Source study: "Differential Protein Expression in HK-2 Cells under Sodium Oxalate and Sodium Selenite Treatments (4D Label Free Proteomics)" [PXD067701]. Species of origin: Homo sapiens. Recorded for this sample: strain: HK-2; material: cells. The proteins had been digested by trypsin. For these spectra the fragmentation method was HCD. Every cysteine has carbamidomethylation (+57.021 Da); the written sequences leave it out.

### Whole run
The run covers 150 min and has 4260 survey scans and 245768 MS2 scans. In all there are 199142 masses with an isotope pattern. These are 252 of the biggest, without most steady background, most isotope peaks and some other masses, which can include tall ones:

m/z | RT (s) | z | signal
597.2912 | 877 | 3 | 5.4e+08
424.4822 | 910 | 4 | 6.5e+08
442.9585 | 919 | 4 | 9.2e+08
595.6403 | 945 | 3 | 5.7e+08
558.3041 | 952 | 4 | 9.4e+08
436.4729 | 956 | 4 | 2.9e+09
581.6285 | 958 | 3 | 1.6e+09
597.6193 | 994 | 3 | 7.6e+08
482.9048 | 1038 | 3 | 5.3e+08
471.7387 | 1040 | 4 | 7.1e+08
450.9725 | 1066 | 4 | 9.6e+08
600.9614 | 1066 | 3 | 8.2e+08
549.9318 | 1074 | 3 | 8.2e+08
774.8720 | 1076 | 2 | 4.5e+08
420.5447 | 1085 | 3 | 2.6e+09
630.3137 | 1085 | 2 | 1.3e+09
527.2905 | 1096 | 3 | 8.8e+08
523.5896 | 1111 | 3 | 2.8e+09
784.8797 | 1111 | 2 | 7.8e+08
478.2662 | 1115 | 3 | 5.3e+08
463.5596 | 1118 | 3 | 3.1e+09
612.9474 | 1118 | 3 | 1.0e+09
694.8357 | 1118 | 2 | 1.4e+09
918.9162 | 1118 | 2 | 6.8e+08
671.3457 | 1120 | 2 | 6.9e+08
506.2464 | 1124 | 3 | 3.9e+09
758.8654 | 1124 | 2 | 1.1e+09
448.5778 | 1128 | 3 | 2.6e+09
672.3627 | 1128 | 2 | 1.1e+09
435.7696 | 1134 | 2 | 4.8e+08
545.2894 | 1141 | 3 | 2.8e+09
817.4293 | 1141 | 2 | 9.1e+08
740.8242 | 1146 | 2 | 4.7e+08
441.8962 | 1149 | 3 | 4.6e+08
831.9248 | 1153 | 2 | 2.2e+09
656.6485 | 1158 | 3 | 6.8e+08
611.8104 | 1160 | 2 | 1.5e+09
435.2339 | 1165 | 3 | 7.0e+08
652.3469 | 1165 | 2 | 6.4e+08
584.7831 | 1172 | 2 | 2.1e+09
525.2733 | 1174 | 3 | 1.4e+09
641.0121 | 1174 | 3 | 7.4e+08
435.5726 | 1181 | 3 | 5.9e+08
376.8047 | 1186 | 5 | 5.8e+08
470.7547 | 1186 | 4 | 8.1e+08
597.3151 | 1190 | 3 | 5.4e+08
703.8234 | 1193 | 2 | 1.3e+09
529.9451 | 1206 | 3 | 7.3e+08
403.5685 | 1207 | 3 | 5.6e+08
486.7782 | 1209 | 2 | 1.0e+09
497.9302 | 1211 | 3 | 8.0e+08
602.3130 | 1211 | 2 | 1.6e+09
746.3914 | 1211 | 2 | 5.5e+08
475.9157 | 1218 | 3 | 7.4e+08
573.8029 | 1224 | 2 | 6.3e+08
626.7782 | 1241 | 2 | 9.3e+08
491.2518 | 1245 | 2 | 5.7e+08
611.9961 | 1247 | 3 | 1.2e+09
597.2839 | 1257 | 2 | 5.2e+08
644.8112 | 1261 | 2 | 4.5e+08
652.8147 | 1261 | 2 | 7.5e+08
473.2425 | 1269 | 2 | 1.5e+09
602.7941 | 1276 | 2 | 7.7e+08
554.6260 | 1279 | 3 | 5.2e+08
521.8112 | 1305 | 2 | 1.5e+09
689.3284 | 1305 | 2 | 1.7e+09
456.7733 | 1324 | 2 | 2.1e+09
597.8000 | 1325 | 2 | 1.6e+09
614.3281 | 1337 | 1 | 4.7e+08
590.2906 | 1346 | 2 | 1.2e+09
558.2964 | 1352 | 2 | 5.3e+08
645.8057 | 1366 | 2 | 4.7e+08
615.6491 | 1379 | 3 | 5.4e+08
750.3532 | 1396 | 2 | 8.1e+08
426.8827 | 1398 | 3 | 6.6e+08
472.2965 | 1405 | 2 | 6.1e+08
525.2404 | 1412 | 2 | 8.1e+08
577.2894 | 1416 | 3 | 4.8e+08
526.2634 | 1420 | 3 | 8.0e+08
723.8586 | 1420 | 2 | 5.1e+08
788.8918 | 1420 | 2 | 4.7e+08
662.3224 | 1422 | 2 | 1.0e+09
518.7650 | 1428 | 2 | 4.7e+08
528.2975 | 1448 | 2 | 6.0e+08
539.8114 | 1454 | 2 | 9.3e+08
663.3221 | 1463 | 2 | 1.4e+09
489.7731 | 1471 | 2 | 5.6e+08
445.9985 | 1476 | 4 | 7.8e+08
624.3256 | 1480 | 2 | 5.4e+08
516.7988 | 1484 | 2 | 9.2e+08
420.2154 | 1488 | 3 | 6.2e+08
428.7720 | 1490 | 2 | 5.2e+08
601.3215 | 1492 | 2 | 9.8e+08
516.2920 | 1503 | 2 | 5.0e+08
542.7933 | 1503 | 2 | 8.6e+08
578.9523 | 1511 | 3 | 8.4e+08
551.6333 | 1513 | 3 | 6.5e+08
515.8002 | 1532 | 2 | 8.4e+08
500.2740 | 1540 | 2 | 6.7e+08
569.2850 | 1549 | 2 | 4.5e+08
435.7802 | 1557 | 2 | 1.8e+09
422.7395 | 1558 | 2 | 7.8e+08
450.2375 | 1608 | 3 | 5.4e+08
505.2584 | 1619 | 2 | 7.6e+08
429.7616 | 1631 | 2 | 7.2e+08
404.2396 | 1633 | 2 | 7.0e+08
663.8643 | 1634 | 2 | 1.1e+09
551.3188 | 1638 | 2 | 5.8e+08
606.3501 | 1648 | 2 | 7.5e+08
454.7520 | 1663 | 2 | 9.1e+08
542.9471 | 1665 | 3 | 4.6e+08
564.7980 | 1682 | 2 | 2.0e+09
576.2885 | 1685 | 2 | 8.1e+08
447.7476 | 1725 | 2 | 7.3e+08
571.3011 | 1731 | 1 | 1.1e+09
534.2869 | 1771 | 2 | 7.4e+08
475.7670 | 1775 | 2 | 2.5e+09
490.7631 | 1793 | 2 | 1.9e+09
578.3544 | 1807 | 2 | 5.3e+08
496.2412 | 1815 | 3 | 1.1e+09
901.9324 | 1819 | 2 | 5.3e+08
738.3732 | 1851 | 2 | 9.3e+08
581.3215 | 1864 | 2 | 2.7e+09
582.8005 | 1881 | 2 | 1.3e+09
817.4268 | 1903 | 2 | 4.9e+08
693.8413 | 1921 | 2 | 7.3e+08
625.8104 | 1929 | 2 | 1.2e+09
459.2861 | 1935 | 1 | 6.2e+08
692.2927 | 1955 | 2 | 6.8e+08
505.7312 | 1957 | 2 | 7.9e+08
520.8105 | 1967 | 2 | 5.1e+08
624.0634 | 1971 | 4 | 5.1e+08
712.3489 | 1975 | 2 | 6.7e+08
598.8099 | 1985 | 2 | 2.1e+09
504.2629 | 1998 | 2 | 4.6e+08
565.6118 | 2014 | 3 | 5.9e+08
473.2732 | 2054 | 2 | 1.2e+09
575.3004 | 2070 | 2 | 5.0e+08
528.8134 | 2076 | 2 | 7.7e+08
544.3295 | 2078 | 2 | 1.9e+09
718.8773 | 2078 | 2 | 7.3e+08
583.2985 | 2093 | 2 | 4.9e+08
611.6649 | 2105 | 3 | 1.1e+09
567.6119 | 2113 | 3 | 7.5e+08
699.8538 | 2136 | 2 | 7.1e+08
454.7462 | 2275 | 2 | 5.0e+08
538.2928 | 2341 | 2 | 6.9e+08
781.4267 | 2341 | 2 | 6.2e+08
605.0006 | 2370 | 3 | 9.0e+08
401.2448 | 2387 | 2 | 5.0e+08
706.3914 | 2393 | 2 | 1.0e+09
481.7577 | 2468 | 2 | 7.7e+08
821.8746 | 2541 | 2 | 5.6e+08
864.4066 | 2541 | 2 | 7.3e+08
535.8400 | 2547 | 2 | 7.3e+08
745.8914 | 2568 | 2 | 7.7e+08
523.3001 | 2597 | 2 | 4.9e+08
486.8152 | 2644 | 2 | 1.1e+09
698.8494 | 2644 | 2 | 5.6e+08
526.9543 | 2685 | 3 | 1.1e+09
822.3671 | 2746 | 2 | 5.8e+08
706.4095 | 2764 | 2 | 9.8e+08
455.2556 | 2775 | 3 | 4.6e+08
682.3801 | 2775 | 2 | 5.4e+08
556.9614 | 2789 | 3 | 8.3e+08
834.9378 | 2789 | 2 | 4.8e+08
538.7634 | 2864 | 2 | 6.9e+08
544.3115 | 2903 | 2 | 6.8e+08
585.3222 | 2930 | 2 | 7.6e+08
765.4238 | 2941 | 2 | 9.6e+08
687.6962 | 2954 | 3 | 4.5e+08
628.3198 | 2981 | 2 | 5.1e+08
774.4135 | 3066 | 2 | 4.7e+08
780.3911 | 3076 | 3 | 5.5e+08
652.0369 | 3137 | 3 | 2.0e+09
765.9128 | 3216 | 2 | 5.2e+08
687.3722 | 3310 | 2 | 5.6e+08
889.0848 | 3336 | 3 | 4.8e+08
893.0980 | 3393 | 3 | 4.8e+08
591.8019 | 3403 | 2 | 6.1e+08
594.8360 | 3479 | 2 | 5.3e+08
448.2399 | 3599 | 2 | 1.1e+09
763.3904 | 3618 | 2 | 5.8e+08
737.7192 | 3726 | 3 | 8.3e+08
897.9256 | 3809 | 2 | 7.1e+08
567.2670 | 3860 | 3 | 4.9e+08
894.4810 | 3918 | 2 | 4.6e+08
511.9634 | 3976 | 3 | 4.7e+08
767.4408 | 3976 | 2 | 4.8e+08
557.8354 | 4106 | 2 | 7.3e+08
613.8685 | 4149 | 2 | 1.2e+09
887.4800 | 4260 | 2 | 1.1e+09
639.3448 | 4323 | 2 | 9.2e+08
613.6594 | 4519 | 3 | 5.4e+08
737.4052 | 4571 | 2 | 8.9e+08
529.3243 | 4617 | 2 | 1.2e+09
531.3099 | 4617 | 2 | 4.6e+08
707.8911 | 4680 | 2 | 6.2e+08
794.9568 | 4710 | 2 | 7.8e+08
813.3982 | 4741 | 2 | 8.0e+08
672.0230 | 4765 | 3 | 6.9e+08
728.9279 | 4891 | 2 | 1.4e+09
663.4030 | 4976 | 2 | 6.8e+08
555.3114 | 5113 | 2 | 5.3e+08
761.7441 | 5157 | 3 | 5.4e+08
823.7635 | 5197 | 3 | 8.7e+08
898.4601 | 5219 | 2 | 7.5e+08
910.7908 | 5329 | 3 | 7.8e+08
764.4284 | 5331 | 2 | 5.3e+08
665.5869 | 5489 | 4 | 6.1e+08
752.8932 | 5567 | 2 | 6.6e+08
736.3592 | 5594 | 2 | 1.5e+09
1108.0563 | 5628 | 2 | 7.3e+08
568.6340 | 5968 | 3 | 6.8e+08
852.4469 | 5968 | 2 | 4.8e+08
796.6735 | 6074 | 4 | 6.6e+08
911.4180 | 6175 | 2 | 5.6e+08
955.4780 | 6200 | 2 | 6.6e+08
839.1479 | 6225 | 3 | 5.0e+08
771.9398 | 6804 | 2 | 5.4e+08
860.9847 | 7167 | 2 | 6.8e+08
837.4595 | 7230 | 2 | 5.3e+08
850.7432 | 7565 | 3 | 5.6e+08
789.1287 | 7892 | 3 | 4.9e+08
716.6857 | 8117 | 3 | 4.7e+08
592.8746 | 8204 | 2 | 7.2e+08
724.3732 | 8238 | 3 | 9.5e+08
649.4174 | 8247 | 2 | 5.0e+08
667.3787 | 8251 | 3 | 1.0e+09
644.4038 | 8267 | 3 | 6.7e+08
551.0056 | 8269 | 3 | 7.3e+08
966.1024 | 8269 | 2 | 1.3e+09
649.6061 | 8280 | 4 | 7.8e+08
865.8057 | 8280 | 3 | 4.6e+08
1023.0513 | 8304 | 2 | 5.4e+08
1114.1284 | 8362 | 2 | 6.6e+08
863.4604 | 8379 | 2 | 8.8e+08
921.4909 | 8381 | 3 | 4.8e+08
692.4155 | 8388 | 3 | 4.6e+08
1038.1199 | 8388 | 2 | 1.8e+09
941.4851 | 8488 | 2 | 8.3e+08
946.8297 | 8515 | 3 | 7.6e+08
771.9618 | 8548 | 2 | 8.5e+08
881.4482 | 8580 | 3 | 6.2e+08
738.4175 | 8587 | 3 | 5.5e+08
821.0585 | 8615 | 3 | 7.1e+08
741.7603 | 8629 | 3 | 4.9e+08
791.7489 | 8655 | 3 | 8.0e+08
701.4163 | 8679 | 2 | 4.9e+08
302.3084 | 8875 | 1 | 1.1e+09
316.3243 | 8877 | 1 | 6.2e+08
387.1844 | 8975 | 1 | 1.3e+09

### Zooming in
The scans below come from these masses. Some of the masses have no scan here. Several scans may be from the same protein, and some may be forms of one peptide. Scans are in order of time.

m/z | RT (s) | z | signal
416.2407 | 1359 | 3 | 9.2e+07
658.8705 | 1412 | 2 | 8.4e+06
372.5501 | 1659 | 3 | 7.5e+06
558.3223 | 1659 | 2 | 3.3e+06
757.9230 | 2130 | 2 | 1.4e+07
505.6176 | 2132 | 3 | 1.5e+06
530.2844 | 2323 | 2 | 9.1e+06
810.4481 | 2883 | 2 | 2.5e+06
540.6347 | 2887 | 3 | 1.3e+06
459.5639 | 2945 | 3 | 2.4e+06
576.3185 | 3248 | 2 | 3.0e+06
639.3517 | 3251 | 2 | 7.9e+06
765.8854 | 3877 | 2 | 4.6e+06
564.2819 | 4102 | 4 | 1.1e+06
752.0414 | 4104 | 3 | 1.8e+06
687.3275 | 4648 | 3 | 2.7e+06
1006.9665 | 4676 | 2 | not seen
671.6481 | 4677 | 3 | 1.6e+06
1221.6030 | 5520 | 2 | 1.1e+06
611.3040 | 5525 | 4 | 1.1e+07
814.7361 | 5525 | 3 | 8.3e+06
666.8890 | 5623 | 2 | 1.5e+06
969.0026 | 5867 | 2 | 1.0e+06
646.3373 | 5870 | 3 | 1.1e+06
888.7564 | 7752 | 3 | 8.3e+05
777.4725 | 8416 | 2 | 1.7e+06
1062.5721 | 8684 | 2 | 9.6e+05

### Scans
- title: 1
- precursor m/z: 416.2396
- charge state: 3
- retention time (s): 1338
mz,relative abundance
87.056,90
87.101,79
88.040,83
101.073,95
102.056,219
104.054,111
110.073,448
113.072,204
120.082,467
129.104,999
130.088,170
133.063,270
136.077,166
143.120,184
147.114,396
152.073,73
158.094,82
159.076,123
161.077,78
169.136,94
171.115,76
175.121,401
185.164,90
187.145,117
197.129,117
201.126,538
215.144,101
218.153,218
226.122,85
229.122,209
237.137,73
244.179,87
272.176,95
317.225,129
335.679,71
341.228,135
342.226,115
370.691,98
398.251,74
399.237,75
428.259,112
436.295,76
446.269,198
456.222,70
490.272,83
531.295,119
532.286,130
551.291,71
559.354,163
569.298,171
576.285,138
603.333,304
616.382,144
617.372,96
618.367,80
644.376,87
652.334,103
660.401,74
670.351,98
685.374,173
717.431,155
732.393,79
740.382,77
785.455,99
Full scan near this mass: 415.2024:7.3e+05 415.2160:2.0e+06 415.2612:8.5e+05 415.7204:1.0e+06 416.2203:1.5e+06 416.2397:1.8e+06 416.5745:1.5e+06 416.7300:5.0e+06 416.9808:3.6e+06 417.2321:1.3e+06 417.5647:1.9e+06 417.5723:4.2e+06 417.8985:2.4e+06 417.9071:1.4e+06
Fragment assignments: -
Putative peptide: unassigned

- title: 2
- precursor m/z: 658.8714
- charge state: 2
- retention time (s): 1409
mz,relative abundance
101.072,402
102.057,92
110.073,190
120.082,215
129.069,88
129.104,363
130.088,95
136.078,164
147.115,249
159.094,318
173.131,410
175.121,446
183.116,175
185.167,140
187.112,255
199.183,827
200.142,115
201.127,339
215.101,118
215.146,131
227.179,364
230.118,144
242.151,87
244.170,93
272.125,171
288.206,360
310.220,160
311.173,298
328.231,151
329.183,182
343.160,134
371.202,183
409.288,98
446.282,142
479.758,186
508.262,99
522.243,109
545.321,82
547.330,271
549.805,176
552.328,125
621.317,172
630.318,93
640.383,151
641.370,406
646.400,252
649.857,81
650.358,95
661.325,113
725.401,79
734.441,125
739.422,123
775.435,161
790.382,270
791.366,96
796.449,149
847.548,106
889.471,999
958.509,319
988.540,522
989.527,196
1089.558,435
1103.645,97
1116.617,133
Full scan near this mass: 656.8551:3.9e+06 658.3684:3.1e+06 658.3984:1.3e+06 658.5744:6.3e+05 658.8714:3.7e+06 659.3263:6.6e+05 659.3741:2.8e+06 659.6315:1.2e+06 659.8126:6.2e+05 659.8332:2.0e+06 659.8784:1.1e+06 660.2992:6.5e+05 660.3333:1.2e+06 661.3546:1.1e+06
Fragment assignments:
* 101.072 = Imm-Q
* 102.057 = Imm-E
* 173.131 = a2
* 175.121 = y1
* 183.116 = b2-H2O
* 201.127 = b2
* 288.206 = y2
* 311.173 = b3-H2O
* 329.183 = b3
* 446.282 = y4
* 547.330 = y5
* 549.805 = y10-H2O^2
* 646.400 = y6
* 649.857 = p-H2O^2
* 650.358 = p-NH3^2
* 775.435 = y7
* 889.471 = y8
* 988.540 = y9
* 1116.617 = y10
Putative peptide: VTQVNEVTGTLR
P(correct): 99%

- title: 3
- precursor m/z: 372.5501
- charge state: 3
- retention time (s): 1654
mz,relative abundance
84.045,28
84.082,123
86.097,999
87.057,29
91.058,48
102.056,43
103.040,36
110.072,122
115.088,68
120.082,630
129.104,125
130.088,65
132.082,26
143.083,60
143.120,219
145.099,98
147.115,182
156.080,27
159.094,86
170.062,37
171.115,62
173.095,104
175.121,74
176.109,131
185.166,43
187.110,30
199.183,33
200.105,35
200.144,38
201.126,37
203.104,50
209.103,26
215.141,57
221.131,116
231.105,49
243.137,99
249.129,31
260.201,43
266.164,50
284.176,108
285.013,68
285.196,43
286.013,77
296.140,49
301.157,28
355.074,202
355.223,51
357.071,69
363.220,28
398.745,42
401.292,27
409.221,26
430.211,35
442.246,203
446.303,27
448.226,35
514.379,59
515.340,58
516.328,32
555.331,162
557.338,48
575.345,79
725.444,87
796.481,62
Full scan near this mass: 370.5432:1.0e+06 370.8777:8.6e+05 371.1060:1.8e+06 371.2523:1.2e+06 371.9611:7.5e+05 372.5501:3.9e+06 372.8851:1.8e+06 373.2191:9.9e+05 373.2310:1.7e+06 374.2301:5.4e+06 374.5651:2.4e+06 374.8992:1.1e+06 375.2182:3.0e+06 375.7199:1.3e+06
Fragment assignments:
* 84.082 = Imm-K-NH3
* 86.097 = Imm-L/I
* 110.072 = Imm-H
* 115.088 = int(AA-CO)
* 120.082 = Imm-F
* 129.104 = y1-H2O
* 130.088 = y1-NH3
* 143.083 = int(AA)
* 143.120 = int(GI-CO)
* 145.099 = int(TA-CO)
* 147.115 = y1
* 171.115 = int(GI)
* 173.095 = int(TA)
* 200.105 = int(AAG)
* 201.126 = int(LS)
* 221.131 = a2
* 249.129 = b2
* 266.164 = y2-H2O
* 284.176 = y2
* 296.140 = int(SAH)
* 301.157 = int(TAAG)
* 363.220 = y7^2
* 398.745 = y8^2
* 430.211 = b5-H2O
* 442.246 = y4
* 448.226 = b5
* 555.331 = y5
* 725.444 = y7
* 796.481 = y8
Putative peptide: FTAAGILSAHK
P(correct): 99%

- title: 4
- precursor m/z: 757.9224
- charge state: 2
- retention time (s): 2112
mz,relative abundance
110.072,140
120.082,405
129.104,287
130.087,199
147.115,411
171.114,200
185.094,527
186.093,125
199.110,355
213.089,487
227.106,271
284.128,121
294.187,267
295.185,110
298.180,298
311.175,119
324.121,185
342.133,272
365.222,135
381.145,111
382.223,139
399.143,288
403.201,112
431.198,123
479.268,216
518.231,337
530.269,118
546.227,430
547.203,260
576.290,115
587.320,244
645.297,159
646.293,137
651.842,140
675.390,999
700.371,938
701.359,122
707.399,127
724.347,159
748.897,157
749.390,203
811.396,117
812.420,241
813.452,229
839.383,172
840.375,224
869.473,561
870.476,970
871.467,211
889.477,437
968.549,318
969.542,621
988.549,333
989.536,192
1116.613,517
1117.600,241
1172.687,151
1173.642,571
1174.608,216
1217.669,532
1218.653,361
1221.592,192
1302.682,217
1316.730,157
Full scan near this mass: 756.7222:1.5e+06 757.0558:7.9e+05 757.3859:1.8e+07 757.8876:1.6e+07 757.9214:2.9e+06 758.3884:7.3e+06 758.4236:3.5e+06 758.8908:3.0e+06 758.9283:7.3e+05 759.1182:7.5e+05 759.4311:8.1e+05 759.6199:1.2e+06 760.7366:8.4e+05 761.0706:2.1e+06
Against scan 2, the neutral mass is about 198.10 Da heavier. The peaks in common include scan 2's y8, y9 and y10.
Fragment assignments:
* 171.114 = a2
* 199.110 = b2
* 298.180 = b3
* 707.399 = y13^2
* 871.467 = y8-H2O
* 889.477 = y8
* 988.549 = y9
* 1116.613 = y10
* 1217.669 = y11
* 1316.730 = y12
Putative peptide: TPVTQVNEVTGTLR
P(correct): 90%
Probably co-isolated: DPEGFVGHPVNAFK (2+), giving y1 147.115, b2 213.089, y2 294.187, b3 342.133, y3 365.222, y4 479.268, b5 546.227, b6 645.297, y6 675.390, b8 839.383, y8 869.473

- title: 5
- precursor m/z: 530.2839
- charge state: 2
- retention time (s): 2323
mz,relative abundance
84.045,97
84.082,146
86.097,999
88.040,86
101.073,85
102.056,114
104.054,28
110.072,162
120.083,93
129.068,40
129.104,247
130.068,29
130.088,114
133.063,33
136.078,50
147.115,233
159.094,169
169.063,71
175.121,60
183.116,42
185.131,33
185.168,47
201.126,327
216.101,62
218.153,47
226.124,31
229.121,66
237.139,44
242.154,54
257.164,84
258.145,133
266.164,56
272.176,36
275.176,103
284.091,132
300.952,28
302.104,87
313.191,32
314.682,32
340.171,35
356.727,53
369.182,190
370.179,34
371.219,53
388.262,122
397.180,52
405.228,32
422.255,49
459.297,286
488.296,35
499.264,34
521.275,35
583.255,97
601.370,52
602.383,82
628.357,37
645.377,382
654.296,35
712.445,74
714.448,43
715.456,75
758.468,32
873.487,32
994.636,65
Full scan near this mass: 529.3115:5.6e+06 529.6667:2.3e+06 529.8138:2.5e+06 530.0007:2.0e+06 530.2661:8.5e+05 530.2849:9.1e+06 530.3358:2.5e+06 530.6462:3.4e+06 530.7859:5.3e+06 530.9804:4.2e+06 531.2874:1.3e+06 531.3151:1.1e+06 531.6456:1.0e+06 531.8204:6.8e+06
Fragment assignments:
* 84.045 = Imm-E-H2O
* 84.082 = Imm-K-NH3
* 86.097 = Imm-L/I
* 88.040 = Imm-D
* 101.073 = Imm-Q
* 102.056 = a1
* 129.104 = y1-H2O
* 130.088 = y1-NH3
* 147.115 = y1
* 159.094 = Imm-W
* 169.063 = b2-H2O
* 185.131 = int(AL)
* 201.126 = int(DI-CO)
* 229.121 = int(DI)
* 242.154 = int(LQ)
* 257.164 = y2-H2O
* 258.145 = y2-NH3
* 275.176 = y2
* 284.091 = b3-H2O
* 302.104 = b3
* 313.191 = int(ALQ)
* 314.682 = y5-NH3^2
* 371.219 = y6-NH3^2
* 388.262 = y3
* 397.180 = b4-H2O
* 459.297 = y4
* 521.275 = p-H2O^2
* 583.255 = b5-H2O
* 628.357 = y5-NH3
* 645.377 = y5
* 654.296 = b6-H2O
* 758.468 = y6
* 873.487 = y7
Putative peptide: EGDIWALQK
P(correct): 99%

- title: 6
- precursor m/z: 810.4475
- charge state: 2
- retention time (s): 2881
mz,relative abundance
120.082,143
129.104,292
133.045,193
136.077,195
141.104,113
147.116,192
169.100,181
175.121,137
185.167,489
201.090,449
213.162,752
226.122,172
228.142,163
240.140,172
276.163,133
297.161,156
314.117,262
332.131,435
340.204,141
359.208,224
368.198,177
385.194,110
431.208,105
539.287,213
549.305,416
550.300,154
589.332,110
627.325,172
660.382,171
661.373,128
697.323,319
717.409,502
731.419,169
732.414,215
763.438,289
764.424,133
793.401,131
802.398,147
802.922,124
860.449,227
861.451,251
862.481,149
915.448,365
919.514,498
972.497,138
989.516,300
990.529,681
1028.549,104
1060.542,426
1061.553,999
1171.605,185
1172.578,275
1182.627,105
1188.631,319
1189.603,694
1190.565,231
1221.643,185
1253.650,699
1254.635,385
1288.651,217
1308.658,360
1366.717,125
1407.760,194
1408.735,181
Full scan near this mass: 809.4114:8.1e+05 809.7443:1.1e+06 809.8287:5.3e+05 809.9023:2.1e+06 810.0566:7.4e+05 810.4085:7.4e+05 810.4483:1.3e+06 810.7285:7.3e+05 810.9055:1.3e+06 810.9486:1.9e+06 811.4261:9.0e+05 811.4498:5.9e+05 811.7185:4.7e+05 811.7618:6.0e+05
Fragment assignments:
* 129.104 = y1-H2O
* 133.045 = Imm-C(cam)
* 147.116 = y1
* 185.167 = a2
* 213.162 = b2
* 763.438 = y7
* 862.481 = y8
* 919.514 = y9
* 990.529 = y10
* 1221.643 = y12
* 1308.658 = y13
Putative peptide: IVVSCAAGVTISSVEK
P(correct): 85%

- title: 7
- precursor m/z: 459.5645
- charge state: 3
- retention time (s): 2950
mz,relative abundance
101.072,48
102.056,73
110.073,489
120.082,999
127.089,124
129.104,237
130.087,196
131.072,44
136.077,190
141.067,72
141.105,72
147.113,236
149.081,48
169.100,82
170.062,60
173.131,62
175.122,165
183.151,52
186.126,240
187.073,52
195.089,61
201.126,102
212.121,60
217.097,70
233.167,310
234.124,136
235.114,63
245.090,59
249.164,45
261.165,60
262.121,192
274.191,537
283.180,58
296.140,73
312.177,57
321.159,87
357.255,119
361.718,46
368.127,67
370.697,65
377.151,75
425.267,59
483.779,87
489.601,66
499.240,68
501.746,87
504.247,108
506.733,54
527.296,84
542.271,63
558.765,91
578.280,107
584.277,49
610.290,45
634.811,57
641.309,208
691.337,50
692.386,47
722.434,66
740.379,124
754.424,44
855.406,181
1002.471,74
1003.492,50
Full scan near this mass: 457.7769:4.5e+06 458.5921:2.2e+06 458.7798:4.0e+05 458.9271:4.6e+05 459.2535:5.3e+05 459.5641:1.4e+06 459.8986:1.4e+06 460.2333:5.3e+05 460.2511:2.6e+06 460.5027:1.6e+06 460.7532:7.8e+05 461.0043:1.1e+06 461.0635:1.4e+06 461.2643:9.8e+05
Fragment assignments:
* 110.073 = Imm-H
* 120.082 = Imm-F
* 175.122 = y1
* 233.167 = a2
* 261.165 = b2
* 262.121 = int(FN)
* 274.191 = y2
* 321.159 = y5^2
* 368.127 = int(HDD)
* 370.697 = y6^2
* 377.151 = int(NFD)
* 499.240 = int(FDVH)
* 501.746 = y8^2
* 504.247 = y4
* 558.765 = y9^2
* 641.309 = y5
* 740.379 = y6
* 855.406 = y7
* 1002.471 = y8
Putative peptide: LFNFDVHDDVR
P(correct): 99%

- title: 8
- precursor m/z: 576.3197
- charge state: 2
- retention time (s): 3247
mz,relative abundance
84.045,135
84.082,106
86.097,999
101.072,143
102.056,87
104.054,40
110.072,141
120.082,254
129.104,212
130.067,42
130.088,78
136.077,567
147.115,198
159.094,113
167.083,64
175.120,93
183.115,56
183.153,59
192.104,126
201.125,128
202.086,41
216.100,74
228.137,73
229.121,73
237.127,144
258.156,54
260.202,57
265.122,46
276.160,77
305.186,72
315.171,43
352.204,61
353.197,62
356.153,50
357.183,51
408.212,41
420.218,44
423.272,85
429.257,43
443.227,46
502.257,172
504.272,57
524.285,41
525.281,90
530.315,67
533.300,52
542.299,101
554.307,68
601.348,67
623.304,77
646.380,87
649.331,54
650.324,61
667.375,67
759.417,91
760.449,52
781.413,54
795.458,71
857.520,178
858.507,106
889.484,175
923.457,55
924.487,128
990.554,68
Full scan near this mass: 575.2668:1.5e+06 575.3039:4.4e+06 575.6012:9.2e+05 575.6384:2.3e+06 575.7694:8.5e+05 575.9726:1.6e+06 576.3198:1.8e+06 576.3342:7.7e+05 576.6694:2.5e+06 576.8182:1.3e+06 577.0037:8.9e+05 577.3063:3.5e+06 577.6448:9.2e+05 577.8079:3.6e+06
Fragment assignments:
* 84.045 = Imm-E-H2O
* 84.082 = Imm-K-NH3
* 86.097 = Imm-L/I
* 101.072 = a2
* 102.056 = Imm-E
* 104.054 = Imm-M
* 129.104 = y1-H2O
* 130.088 = y1-NH3
* 136.077 = Imm-Y
* 147.115 = y1
* 228.137 = b3
* 260.202 = y2
* 357.183 = b4
* 423.272 = y3
* 554.307 = y4
* 667.375 = y5
* 795.458 = y6
* 924.487 = y7
Putative peptide: AGVEQLMYIK
P(correct): 80%

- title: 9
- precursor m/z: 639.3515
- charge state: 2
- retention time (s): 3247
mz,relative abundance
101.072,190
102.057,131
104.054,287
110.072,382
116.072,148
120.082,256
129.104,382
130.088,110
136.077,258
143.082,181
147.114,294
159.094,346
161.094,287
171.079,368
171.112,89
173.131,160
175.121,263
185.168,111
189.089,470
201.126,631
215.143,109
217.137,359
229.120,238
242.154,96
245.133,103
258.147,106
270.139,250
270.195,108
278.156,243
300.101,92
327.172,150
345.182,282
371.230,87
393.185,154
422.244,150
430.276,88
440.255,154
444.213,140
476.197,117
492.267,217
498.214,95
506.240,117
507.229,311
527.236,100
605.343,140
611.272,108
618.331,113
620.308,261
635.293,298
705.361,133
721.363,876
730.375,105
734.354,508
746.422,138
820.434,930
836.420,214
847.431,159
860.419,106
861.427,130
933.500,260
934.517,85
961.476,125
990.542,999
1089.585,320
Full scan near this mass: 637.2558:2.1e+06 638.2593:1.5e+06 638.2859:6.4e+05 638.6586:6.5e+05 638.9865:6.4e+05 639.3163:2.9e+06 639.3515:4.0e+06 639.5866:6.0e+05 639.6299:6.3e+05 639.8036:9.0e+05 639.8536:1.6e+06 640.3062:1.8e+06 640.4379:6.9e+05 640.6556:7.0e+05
Fragment assignments:
* 104.054 = Imm-M
* 129.104 = y1-H2O
* 130.088 = y1-NH3
* 147.114 = y1
* 161.094 = a2
* 171.079 = b2-H2O
* 173.131 = int(TV-CO)
* 189.089 = b2
* 201.126 = int(TV)
* 215.143 = int(TL)
* 258.147 = int(TVG)
* 278.156 = y2
* 327.172 = b4-H2O
* 345.182 = b4
* 371.230 = int(TVGL)
* 393.185 = y3
* 440.255 = b5-H2O
* 444.213 = int(TLND)
* 507.229 = y4
* 721.363 = y6
* 820.434 = y7
* 990.542 = y9
Putative peptide: STVGLVTLNDMK
P(correct): 99%

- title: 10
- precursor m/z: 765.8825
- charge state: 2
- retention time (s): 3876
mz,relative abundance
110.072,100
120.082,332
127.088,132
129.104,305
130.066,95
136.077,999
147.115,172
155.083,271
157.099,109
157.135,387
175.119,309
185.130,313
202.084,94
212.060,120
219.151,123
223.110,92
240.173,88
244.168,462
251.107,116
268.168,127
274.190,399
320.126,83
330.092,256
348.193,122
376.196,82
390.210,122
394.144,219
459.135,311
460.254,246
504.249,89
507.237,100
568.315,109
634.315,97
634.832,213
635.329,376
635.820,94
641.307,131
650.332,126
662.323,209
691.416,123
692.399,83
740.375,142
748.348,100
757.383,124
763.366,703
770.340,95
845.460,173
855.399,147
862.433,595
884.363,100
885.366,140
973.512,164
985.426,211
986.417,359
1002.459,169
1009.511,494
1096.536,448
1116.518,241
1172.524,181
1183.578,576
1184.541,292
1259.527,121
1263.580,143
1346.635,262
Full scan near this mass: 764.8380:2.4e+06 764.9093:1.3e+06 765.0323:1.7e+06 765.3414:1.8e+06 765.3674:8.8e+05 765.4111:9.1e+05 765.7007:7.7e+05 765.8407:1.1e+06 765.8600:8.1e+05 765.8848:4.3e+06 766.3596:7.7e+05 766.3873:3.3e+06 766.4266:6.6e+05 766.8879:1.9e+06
Relative to scan 7, this peptide measures about 154.08 Da heavier. Shared peaks include that scan's y1, y2, y4, y5, y6 and y7.
Fragment assignments:
* 110.072 = Imm-H
* 120.082 = Imm-F
* 127.088 = a2
* 155.083 = b2
* 175.119 = y1
* 240.173 = a3
* 268.168 = b3
* 274.190 = y2
* 504.249 = y4
* 641.307 = y5
* 740.375 = y6
* 855.399 = y7
* 1116.518 = y9
* 1263.580 = y10
Putative peptide: GPLFNFDVHDDVR
P(correct): 99%

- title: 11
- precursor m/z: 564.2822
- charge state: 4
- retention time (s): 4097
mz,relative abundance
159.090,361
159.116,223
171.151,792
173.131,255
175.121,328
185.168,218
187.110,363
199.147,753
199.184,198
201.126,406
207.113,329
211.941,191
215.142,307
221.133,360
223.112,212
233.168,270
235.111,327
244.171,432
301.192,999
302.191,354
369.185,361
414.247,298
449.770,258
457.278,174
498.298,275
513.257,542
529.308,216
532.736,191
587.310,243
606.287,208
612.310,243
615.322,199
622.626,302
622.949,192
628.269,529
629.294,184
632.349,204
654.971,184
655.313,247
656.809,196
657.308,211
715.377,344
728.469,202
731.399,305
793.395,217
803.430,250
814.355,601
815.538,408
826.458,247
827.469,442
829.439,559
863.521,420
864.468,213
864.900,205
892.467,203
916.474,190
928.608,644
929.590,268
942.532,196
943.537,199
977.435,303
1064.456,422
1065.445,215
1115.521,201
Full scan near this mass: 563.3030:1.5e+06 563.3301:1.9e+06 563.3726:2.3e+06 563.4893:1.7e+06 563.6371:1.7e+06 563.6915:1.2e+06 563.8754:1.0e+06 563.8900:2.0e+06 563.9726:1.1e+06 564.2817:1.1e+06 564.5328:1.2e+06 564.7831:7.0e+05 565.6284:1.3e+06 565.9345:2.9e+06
Fragment assignments:
* 159.090 = Imm-W
* 175.121 = y1
* 513.257 = y5
* 532.736 = y9^2
* 587.310 = b5
* 814.355 = y7
* 829.439 = b7
* 942.532 = b8
* 943.537 = b8 M+1
* 977.435 = y8
* 1064.456 = y9
Putative peptide: IKSEEIEITFSYWDGSGHR
P(correct): 99%

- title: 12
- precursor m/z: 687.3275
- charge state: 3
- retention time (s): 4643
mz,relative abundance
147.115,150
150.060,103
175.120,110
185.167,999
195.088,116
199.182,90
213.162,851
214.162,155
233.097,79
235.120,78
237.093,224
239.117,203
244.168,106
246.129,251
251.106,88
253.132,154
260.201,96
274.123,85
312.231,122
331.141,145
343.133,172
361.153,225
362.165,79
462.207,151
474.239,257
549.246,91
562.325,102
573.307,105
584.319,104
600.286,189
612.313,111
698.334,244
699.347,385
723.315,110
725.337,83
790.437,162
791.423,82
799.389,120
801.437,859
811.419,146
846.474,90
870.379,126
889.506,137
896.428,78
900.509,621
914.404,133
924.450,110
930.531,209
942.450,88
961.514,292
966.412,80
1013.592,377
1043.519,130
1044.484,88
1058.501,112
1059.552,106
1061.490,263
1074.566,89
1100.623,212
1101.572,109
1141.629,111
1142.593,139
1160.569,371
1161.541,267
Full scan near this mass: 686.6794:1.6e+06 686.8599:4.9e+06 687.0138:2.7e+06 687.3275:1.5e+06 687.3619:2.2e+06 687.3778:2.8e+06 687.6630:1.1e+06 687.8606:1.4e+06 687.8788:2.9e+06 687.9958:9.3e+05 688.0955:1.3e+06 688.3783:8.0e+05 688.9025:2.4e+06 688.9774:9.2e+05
Fragment assignments:
* 147.115 = y1
* 195.088 = b2
* 244.168 = y2
* 362.165 = b7^2
* 462.207 = b5-H2O
* 698.334 = y6
* 723.315 = b7
* 811.419 = y7
* 870.379 = b8
* 924.450 = y8-H2O
* 942.450 = y8
* 1043.519 = y9
Putative peptide: GHLGDQDFFTMIGMEHPK
P(correct): 90%

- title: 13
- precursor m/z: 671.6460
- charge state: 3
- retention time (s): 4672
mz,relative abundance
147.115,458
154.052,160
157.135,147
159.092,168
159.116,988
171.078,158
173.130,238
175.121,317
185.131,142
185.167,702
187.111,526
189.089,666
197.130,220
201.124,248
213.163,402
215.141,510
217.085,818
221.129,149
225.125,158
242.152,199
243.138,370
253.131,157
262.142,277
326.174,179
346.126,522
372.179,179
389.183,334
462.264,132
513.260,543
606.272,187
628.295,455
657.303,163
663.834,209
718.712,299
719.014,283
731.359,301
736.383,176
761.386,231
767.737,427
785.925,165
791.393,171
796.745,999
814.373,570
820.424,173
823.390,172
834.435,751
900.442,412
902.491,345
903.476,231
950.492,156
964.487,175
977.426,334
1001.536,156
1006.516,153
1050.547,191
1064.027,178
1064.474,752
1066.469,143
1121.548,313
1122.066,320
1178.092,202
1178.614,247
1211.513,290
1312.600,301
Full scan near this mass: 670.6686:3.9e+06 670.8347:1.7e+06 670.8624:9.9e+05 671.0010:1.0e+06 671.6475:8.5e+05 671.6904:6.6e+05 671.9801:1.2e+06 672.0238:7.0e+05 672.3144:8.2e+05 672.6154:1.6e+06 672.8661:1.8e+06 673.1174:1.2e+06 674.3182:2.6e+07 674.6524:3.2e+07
Against scan 11, the neutral mass is about 241.18 Da lighter. The peaks in common include scan 11's y1, y5, y7, y8 and y9. Moved by the same mass: scan 11's b5 to 346.126 (b3 here).
Fragment assignments:
* 159.092 = Imm-W
* 175.121 = y1
* 189.089 = a2
* 217.085 = b2
* 346.126 = b3
* 372.179 = int(EEI)
* 513.260 = y5
* 606.272 = y10^2
* 628.295 = y6
* 814.373 = y7
* 977.426 = y8
* 1064.474 = y9
* 1211.513 = y10
* 1312.600 = y11
Putative peptide: SEEIEITFSYWDGSGHR
P(correct): 99%

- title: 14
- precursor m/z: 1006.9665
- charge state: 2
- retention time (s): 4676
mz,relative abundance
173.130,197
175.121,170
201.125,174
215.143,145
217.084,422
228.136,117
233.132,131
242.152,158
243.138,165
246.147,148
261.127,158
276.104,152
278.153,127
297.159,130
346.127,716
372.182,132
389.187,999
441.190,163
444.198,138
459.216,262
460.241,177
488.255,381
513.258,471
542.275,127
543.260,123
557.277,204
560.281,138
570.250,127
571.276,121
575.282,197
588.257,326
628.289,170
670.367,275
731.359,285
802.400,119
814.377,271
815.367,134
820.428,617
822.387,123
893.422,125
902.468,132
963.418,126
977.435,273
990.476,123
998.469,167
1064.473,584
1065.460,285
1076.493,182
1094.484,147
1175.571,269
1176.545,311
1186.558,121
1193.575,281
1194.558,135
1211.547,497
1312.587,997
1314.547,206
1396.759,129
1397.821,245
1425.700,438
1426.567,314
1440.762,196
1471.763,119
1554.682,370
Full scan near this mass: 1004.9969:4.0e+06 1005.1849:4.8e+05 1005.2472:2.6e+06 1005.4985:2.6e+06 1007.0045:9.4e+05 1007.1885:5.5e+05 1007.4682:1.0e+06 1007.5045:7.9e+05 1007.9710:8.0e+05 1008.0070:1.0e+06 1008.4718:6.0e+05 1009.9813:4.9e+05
The same neutral mass as scan 13, at another charge and at about the same time. Shared peaks include scan 13's b3, y1, y5, y6, y7, y8, y9 and y11.
Fragment assignments:
* 175.121 = y1
* 217.084 = b2
* 346.127 = b3
* 372.182 = int(EEI)
* 459.216 = b4
* 513.258 = y5
* 570.250 = b5-H2O
* 588.257 = b5
* 628.289 = y6
* 802.400 = b7
* 814.377 = y7
* 977.435 = y8
* 998.469 = p-NH3^2
* 1064.473 = y9
* 1211.547 = y10
* 1312.587 = y11
* 1554.682 = y13
Putative peptide: SEEIEITFSYWDGSGHR
P(correct): 99%

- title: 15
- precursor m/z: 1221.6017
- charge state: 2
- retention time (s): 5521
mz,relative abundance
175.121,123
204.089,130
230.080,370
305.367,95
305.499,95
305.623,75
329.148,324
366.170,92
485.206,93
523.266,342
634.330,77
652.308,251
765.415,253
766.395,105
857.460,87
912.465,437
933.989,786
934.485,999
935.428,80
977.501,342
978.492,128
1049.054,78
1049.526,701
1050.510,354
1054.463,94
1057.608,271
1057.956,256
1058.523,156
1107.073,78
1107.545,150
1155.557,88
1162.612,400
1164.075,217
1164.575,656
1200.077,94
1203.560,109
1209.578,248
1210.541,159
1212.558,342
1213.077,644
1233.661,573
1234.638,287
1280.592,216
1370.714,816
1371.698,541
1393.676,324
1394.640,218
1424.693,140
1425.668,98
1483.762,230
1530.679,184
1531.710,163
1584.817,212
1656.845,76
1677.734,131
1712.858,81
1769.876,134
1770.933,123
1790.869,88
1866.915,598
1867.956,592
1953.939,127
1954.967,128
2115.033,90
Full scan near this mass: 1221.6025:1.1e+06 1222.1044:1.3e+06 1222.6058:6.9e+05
Fragment assignments:
* 175.121 = y1
* 230.080 = b2
* 329.148 = b3
* 523.266 = y5
* 652.308 = y6
* 912.465 = y8
* 933.989 = y18^2
* 934.485 = y18^2 M+1
* 977.501 = y19^2
* 1049.526 = y9
* 1054.463 = b11-H2O
* 1107.073 = y21^2
* 1155.557 = y22-NH3^2
* 1162.612 = y10
* 1164.075 = y22^2
* 1212.558 = p-H2O^2
* 1213.077 = p-NH3^2
* 1233.661 = y11
* 1280.592 = b13
* 1370.714 = y12
* 1393.676 = b14
* 1483.762 = y13
* 1584.817 = y14
* 1712.858 = y16
* 1769.876 = y17
* 1790.869 = b17
Putative peptide: DNVCSPGGATIHALHFLESGGFR
P(correct): 99%

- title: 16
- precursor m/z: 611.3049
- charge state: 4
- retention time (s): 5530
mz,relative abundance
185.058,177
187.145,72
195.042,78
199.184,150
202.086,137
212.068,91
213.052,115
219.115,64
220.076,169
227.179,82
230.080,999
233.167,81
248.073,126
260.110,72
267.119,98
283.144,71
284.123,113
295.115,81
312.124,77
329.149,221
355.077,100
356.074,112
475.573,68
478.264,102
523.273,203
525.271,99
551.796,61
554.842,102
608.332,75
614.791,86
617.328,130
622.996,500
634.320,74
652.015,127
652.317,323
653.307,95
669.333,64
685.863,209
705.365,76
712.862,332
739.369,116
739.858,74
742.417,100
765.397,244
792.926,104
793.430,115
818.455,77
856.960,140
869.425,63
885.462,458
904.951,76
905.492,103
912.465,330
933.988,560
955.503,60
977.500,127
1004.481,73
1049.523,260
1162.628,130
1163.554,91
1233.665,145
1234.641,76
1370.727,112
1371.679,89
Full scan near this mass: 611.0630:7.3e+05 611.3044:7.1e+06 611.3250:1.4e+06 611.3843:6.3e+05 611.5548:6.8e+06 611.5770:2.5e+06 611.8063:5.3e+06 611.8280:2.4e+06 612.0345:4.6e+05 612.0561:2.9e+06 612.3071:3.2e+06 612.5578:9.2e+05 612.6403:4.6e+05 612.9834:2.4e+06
The same neutral mass as scan 15, in a different charge state and at about the same time. The peaks in common include scan 15's y6, y8, y9, y10, y11, y12, y18^2 and y19^2.
Fragment assignments:
* 202.086 = a2
* 212.068 = b2-H2O
* 213.052 = b2-NH3
* 220.076 = int(CS-CO)
* 230.080 = b2
* 248.073 = int(CS)
* 260.110 = int(VC)
* 283.144 = int(PGGA)
* 312.124 = b3-NH3
* 329.149 = b3
* 523.273 = y5
* 525.271 = y9^2
* 608.332 = y11-H2O^2
* 617.328 = y11^2
* 622.996 = y18^3
* 652.015 = y19^3
* 652.317 = y6
* 685.863 = y12^2
* 705.365 = y20^3
* 765.397 = y7
* 792.926 = y14^2
* 793.430 = y14^2 M+1
* 856.960 = y16^2
* 885.462 = y17^2
* 912.465 = y8
* 933.988 = y18^2
* 977.500 = y19^2
* 1049.523 = y9
* 1162.628 = y10
* 1233.665 = y11
* 1370.727 = y12
Putative peptide: DNVCSPGGATIHALHFLESGGFR
P(correct): 99%

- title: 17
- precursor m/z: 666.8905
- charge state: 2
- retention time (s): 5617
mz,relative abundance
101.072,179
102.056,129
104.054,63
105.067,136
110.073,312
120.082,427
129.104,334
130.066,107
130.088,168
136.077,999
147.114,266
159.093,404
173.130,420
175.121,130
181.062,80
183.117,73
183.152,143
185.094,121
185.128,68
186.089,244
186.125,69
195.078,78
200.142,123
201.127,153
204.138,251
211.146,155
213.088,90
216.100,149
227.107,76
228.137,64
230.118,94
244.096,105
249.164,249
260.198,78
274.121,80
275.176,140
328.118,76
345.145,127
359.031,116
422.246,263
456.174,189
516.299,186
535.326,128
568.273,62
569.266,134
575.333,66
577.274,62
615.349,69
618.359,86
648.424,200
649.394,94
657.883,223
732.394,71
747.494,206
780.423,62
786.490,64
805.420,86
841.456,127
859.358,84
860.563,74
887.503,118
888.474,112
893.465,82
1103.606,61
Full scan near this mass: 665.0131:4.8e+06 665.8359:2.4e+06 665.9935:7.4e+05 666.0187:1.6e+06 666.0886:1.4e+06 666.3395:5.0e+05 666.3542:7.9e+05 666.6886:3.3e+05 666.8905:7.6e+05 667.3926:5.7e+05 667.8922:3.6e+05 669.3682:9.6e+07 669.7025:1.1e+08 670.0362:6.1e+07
Fragment assignments:
* 101.072 = a1
* 120.082 = Imm-F
* 129.104 = y1-H2O
* 130.088 = y1-NH3
* 147.114 = y1
* 186.125 = y2-H2O
* 204.138 = y2
* 213.088 = b2-NH3
* 230.118 = b2
* 275.176 = y3
* 328.118 = b3-NH3
* 345.145 = b3
* 422.246 = y4
* 456.174 = b4-NH3
* 535.326 = y5
* 568.273 = b5-H2O
* 569.266 = b5-NH3
* 648.424 = y6
* 657.883 = p-H2O^2
* 747.494 = y7
* 780.423 = b7-H2O
* 860.563 = y8
Putative peptide: QTDQLVLIFAGK
P(correct): 99%

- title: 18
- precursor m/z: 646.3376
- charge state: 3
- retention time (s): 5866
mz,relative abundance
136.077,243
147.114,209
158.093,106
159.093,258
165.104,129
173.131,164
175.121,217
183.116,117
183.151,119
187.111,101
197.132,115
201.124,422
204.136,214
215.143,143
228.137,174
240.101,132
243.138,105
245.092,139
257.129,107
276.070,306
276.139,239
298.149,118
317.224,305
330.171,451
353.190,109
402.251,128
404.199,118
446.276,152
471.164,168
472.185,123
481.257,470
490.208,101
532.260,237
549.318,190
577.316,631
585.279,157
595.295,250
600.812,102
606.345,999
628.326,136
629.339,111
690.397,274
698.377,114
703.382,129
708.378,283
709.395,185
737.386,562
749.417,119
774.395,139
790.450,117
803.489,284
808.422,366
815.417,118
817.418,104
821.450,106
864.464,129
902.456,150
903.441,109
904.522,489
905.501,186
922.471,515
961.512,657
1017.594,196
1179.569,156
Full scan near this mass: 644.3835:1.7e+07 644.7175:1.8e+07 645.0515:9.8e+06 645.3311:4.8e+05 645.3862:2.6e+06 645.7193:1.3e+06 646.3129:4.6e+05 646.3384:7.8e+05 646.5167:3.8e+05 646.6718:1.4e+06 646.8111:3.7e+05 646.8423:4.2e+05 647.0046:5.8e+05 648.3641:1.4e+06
Fragment assignments:
* 158.093 = y1-NH3
* 175.121 = y1
* 276.139 = b2
* 402.251 = y3
* 404.199 = b3
* 532.260 = b4
* 549.318 = y4
* 606.345 = y5
* 703.382 = y12^2
* 737.386 = y6
* 774.395 = b6
* 808.422 = y7
* 902.456 = b7
* 922.471 = y8
Putative peptide: FQQQLEQLNAMGFLNR
P(correct): 99%

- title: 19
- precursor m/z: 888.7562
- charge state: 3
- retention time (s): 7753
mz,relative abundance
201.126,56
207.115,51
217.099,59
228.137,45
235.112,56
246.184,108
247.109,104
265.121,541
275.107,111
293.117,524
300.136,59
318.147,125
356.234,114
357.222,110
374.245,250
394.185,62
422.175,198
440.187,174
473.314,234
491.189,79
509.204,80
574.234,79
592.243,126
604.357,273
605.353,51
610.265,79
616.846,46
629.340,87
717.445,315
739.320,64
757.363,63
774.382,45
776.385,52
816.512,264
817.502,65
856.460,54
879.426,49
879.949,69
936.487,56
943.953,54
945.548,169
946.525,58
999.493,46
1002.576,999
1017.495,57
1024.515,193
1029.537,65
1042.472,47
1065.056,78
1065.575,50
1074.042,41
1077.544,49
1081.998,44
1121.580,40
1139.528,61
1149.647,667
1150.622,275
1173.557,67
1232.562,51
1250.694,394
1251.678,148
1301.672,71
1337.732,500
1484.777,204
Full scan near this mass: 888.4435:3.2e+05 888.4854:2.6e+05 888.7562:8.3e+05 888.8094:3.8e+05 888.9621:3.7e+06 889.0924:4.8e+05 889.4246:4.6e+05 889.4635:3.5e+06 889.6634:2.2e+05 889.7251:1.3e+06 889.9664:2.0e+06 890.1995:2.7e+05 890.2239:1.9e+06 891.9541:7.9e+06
Fragment assignments:
* 201.126 = b2
* 943.953 = y16^2
* 999.493 = y8
* 1017.495 = y17^2
* 1081.998 = y18^2
* 1139.528 = y19^2
* 1232.562 = y20^2
Putative peptide: SIWDEFISDEADEKTYNDALFR
P(correct): 90%
Probably co-isolated: EYFSTFGEVLMVQVK (2+), giving y2 246.184, b2 293.117, y3 374.245, b3 440.187, y4 473.314, y5 604.357, y6 717.445, y7 816.512, y8 945.548, y9 1002.576, y10 1149.647, b10 1173.557, y11 1250.694, y12 1337.732

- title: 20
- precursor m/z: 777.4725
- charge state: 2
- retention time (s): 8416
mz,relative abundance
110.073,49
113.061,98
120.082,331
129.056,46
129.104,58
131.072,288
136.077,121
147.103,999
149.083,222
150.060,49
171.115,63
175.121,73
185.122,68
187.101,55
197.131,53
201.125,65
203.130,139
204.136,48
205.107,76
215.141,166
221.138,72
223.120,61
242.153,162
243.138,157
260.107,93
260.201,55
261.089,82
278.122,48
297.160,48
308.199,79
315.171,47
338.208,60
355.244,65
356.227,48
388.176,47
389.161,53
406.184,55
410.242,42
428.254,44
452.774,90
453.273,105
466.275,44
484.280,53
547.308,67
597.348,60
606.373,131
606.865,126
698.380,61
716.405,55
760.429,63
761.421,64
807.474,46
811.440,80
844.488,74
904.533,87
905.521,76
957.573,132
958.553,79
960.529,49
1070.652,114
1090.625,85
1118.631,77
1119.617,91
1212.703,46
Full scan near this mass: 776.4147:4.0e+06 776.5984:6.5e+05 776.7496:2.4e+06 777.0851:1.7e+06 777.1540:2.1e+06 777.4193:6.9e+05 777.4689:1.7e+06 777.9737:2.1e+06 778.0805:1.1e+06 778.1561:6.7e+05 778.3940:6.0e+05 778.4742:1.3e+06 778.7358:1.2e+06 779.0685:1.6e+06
Fragment assignments:
* 129.104 = y1-H2O
* 215.141 = a2
* 243.138 = b2
* 260.201 = y2
* 338.208 = b3-H2O
* 356.227 = b3
* 466.275 = b4-H2O
* 484.280 = b4
* 716.405 = y6
* 844.488 = y7
* 957.573 = y8
* 1070.652 = y9
Putative peptide: EILQIIQLDLDLK
P(correct): 90%

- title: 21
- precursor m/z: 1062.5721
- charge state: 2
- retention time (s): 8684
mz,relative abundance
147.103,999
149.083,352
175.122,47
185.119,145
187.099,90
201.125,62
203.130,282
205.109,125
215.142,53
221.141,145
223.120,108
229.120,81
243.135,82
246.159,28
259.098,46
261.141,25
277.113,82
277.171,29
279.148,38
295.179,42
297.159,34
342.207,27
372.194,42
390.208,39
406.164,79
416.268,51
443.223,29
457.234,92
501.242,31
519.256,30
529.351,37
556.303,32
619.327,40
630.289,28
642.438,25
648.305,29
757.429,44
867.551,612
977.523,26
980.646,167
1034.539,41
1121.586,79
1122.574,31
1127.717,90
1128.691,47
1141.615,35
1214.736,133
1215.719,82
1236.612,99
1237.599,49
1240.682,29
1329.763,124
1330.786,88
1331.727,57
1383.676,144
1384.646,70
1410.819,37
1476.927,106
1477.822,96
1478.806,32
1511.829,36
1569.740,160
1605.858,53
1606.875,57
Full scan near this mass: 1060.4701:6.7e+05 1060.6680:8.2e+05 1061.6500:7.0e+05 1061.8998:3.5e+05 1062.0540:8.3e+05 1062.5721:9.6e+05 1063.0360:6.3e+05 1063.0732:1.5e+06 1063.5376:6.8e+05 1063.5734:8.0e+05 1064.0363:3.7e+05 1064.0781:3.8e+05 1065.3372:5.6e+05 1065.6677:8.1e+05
Fragment assignments:
* 175.122 = y1
* 215.142 = a2
* 243.135 = b2
* 246.159 = y2
* 372.194 = b3-H2O
* 390.208 = b3
* 406.164 = int(FEE)
* 416.268 = y4
* 501.242 = b4-H2O
* 519.256 = b4
* 529.351 = y5
* 630.289 = b5-H2O
* 642.438 = y6
* 648.305 = b5
* 867.551 = y9
* 980.646 = y10
* 1127.717 = y11
* 1214.736 = y12
* 1329.763 = y13
* 1605.858 = y15
Putative peptide: ELFEEFDSFLPGAIIGIAR
P(correct): 99%

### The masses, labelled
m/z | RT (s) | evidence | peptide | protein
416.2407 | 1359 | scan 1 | unassigned | -
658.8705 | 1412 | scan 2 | VTQVNEVTGTLR | MRPL49
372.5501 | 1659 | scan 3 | FTAAGILSAHK | PYCR2
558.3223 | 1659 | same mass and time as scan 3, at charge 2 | FTAAGILSAHK | PYCR2
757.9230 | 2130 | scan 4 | TPVTQVNEVTGTLR | MRPL49
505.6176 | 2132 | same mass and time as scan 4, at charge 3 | TPVTQVNEVTGTLR | MRPL49
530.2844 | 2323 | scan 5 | EGDIWALQK | MRPL49
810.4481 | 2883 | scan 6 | IVVSCAAGVTISSVEK | PYCR2
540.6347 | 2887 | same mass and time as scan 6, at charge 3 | IVVSCAAGVTISSVEK | PYCR2
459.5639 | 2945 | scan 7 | LFNFDVHDDVR | FAM50A
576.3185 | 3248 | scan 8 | AGVEQLMYIK (uncertain) | FAM50A, if the peptide is right
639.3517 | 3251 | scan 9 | STVGLVTLNDMK | FAM50A (or a close relative)
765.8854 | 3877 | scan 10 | GPLFNFDVHDDVR | FAM50A
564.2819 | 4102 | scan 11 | IKSEEIEITFSYWDGSGHR | FAM50A
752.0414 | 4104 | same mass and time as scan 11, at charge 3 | IKSEEIEITFSYWDGSGHR | FAM50A
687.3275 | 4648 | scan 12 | GHLGDQDFFTMIGMEHPK | XXYLT1
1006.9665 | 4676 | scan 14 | SEEIEITFSYWDGSGHR | FAM50A
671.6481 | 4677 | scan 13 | SEEIEITFSYWDGSGHR | FAM50A
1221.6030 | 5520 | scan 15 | DNVCSPGGATIHALHFLESGGFR | PYCR2
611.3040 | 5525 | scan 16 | DNVCSPGGATIHALHFLESGGFR | PYCR2
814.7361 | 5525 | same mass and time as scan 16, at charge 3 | DNVCSPGGATIHALHFLESGGFR | PYCR2
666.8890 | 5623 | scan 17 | QTDQLVLIFAGK | UBQLN2
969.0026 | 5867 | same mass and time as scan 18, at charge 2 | FQQQLEQLNAMGFLNR | UBQLN2
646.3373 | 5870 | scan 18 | FQQQLEQLNAMGFLNR | UBQLN2
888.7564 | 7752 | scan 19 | SIWDEFISDEADEKTYNDALFR | CLDND1
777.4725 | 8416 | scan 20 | EILQIIQLDLDLK | XXYLT1
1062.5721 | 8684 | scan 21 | ELFEEFDSFLPGAIIGIAR | XXYLT1

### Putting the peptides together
- Scans 2, 4 and 5: 3 peptides of Large ribosomal subunit protein mL49 (MRPL49, Q13405). These scans cover residues 114-122 and 135-148 of its 166 residues.
- Scans 3, 6, 15 and 16: 3 peptides of Pyrroline-5-carboxylate reductase 2 (PYCR2, Q96C36). These scans cover residues 19-29, 91-106 and 229-251 of its 320 residues.
- Scans 7, 9, 10, 11, 13 and 14: 5 peptides of Protein FAM50A (FAM50A, Q14320). These scans cover residues 63-74, 194-212 and 277-289 of its 339 residues. 1 of the peptides could also come from a close relative. Scan 8 may belong here too.
- Scans 12, 20 and 21: 3 peptides of Xyloside xylosyltransferase 1 (XXYLT1, Q8NBI6). These scans cover residues 218-230, 237-255 and 326-343 of its 393 residues.
- Scans 17 and 18: 2 peptides of Ubiquilin-2 (UBQLN2, Q9UHD9). These scans cover residues 68-79 and 582-597 of its 624 residues.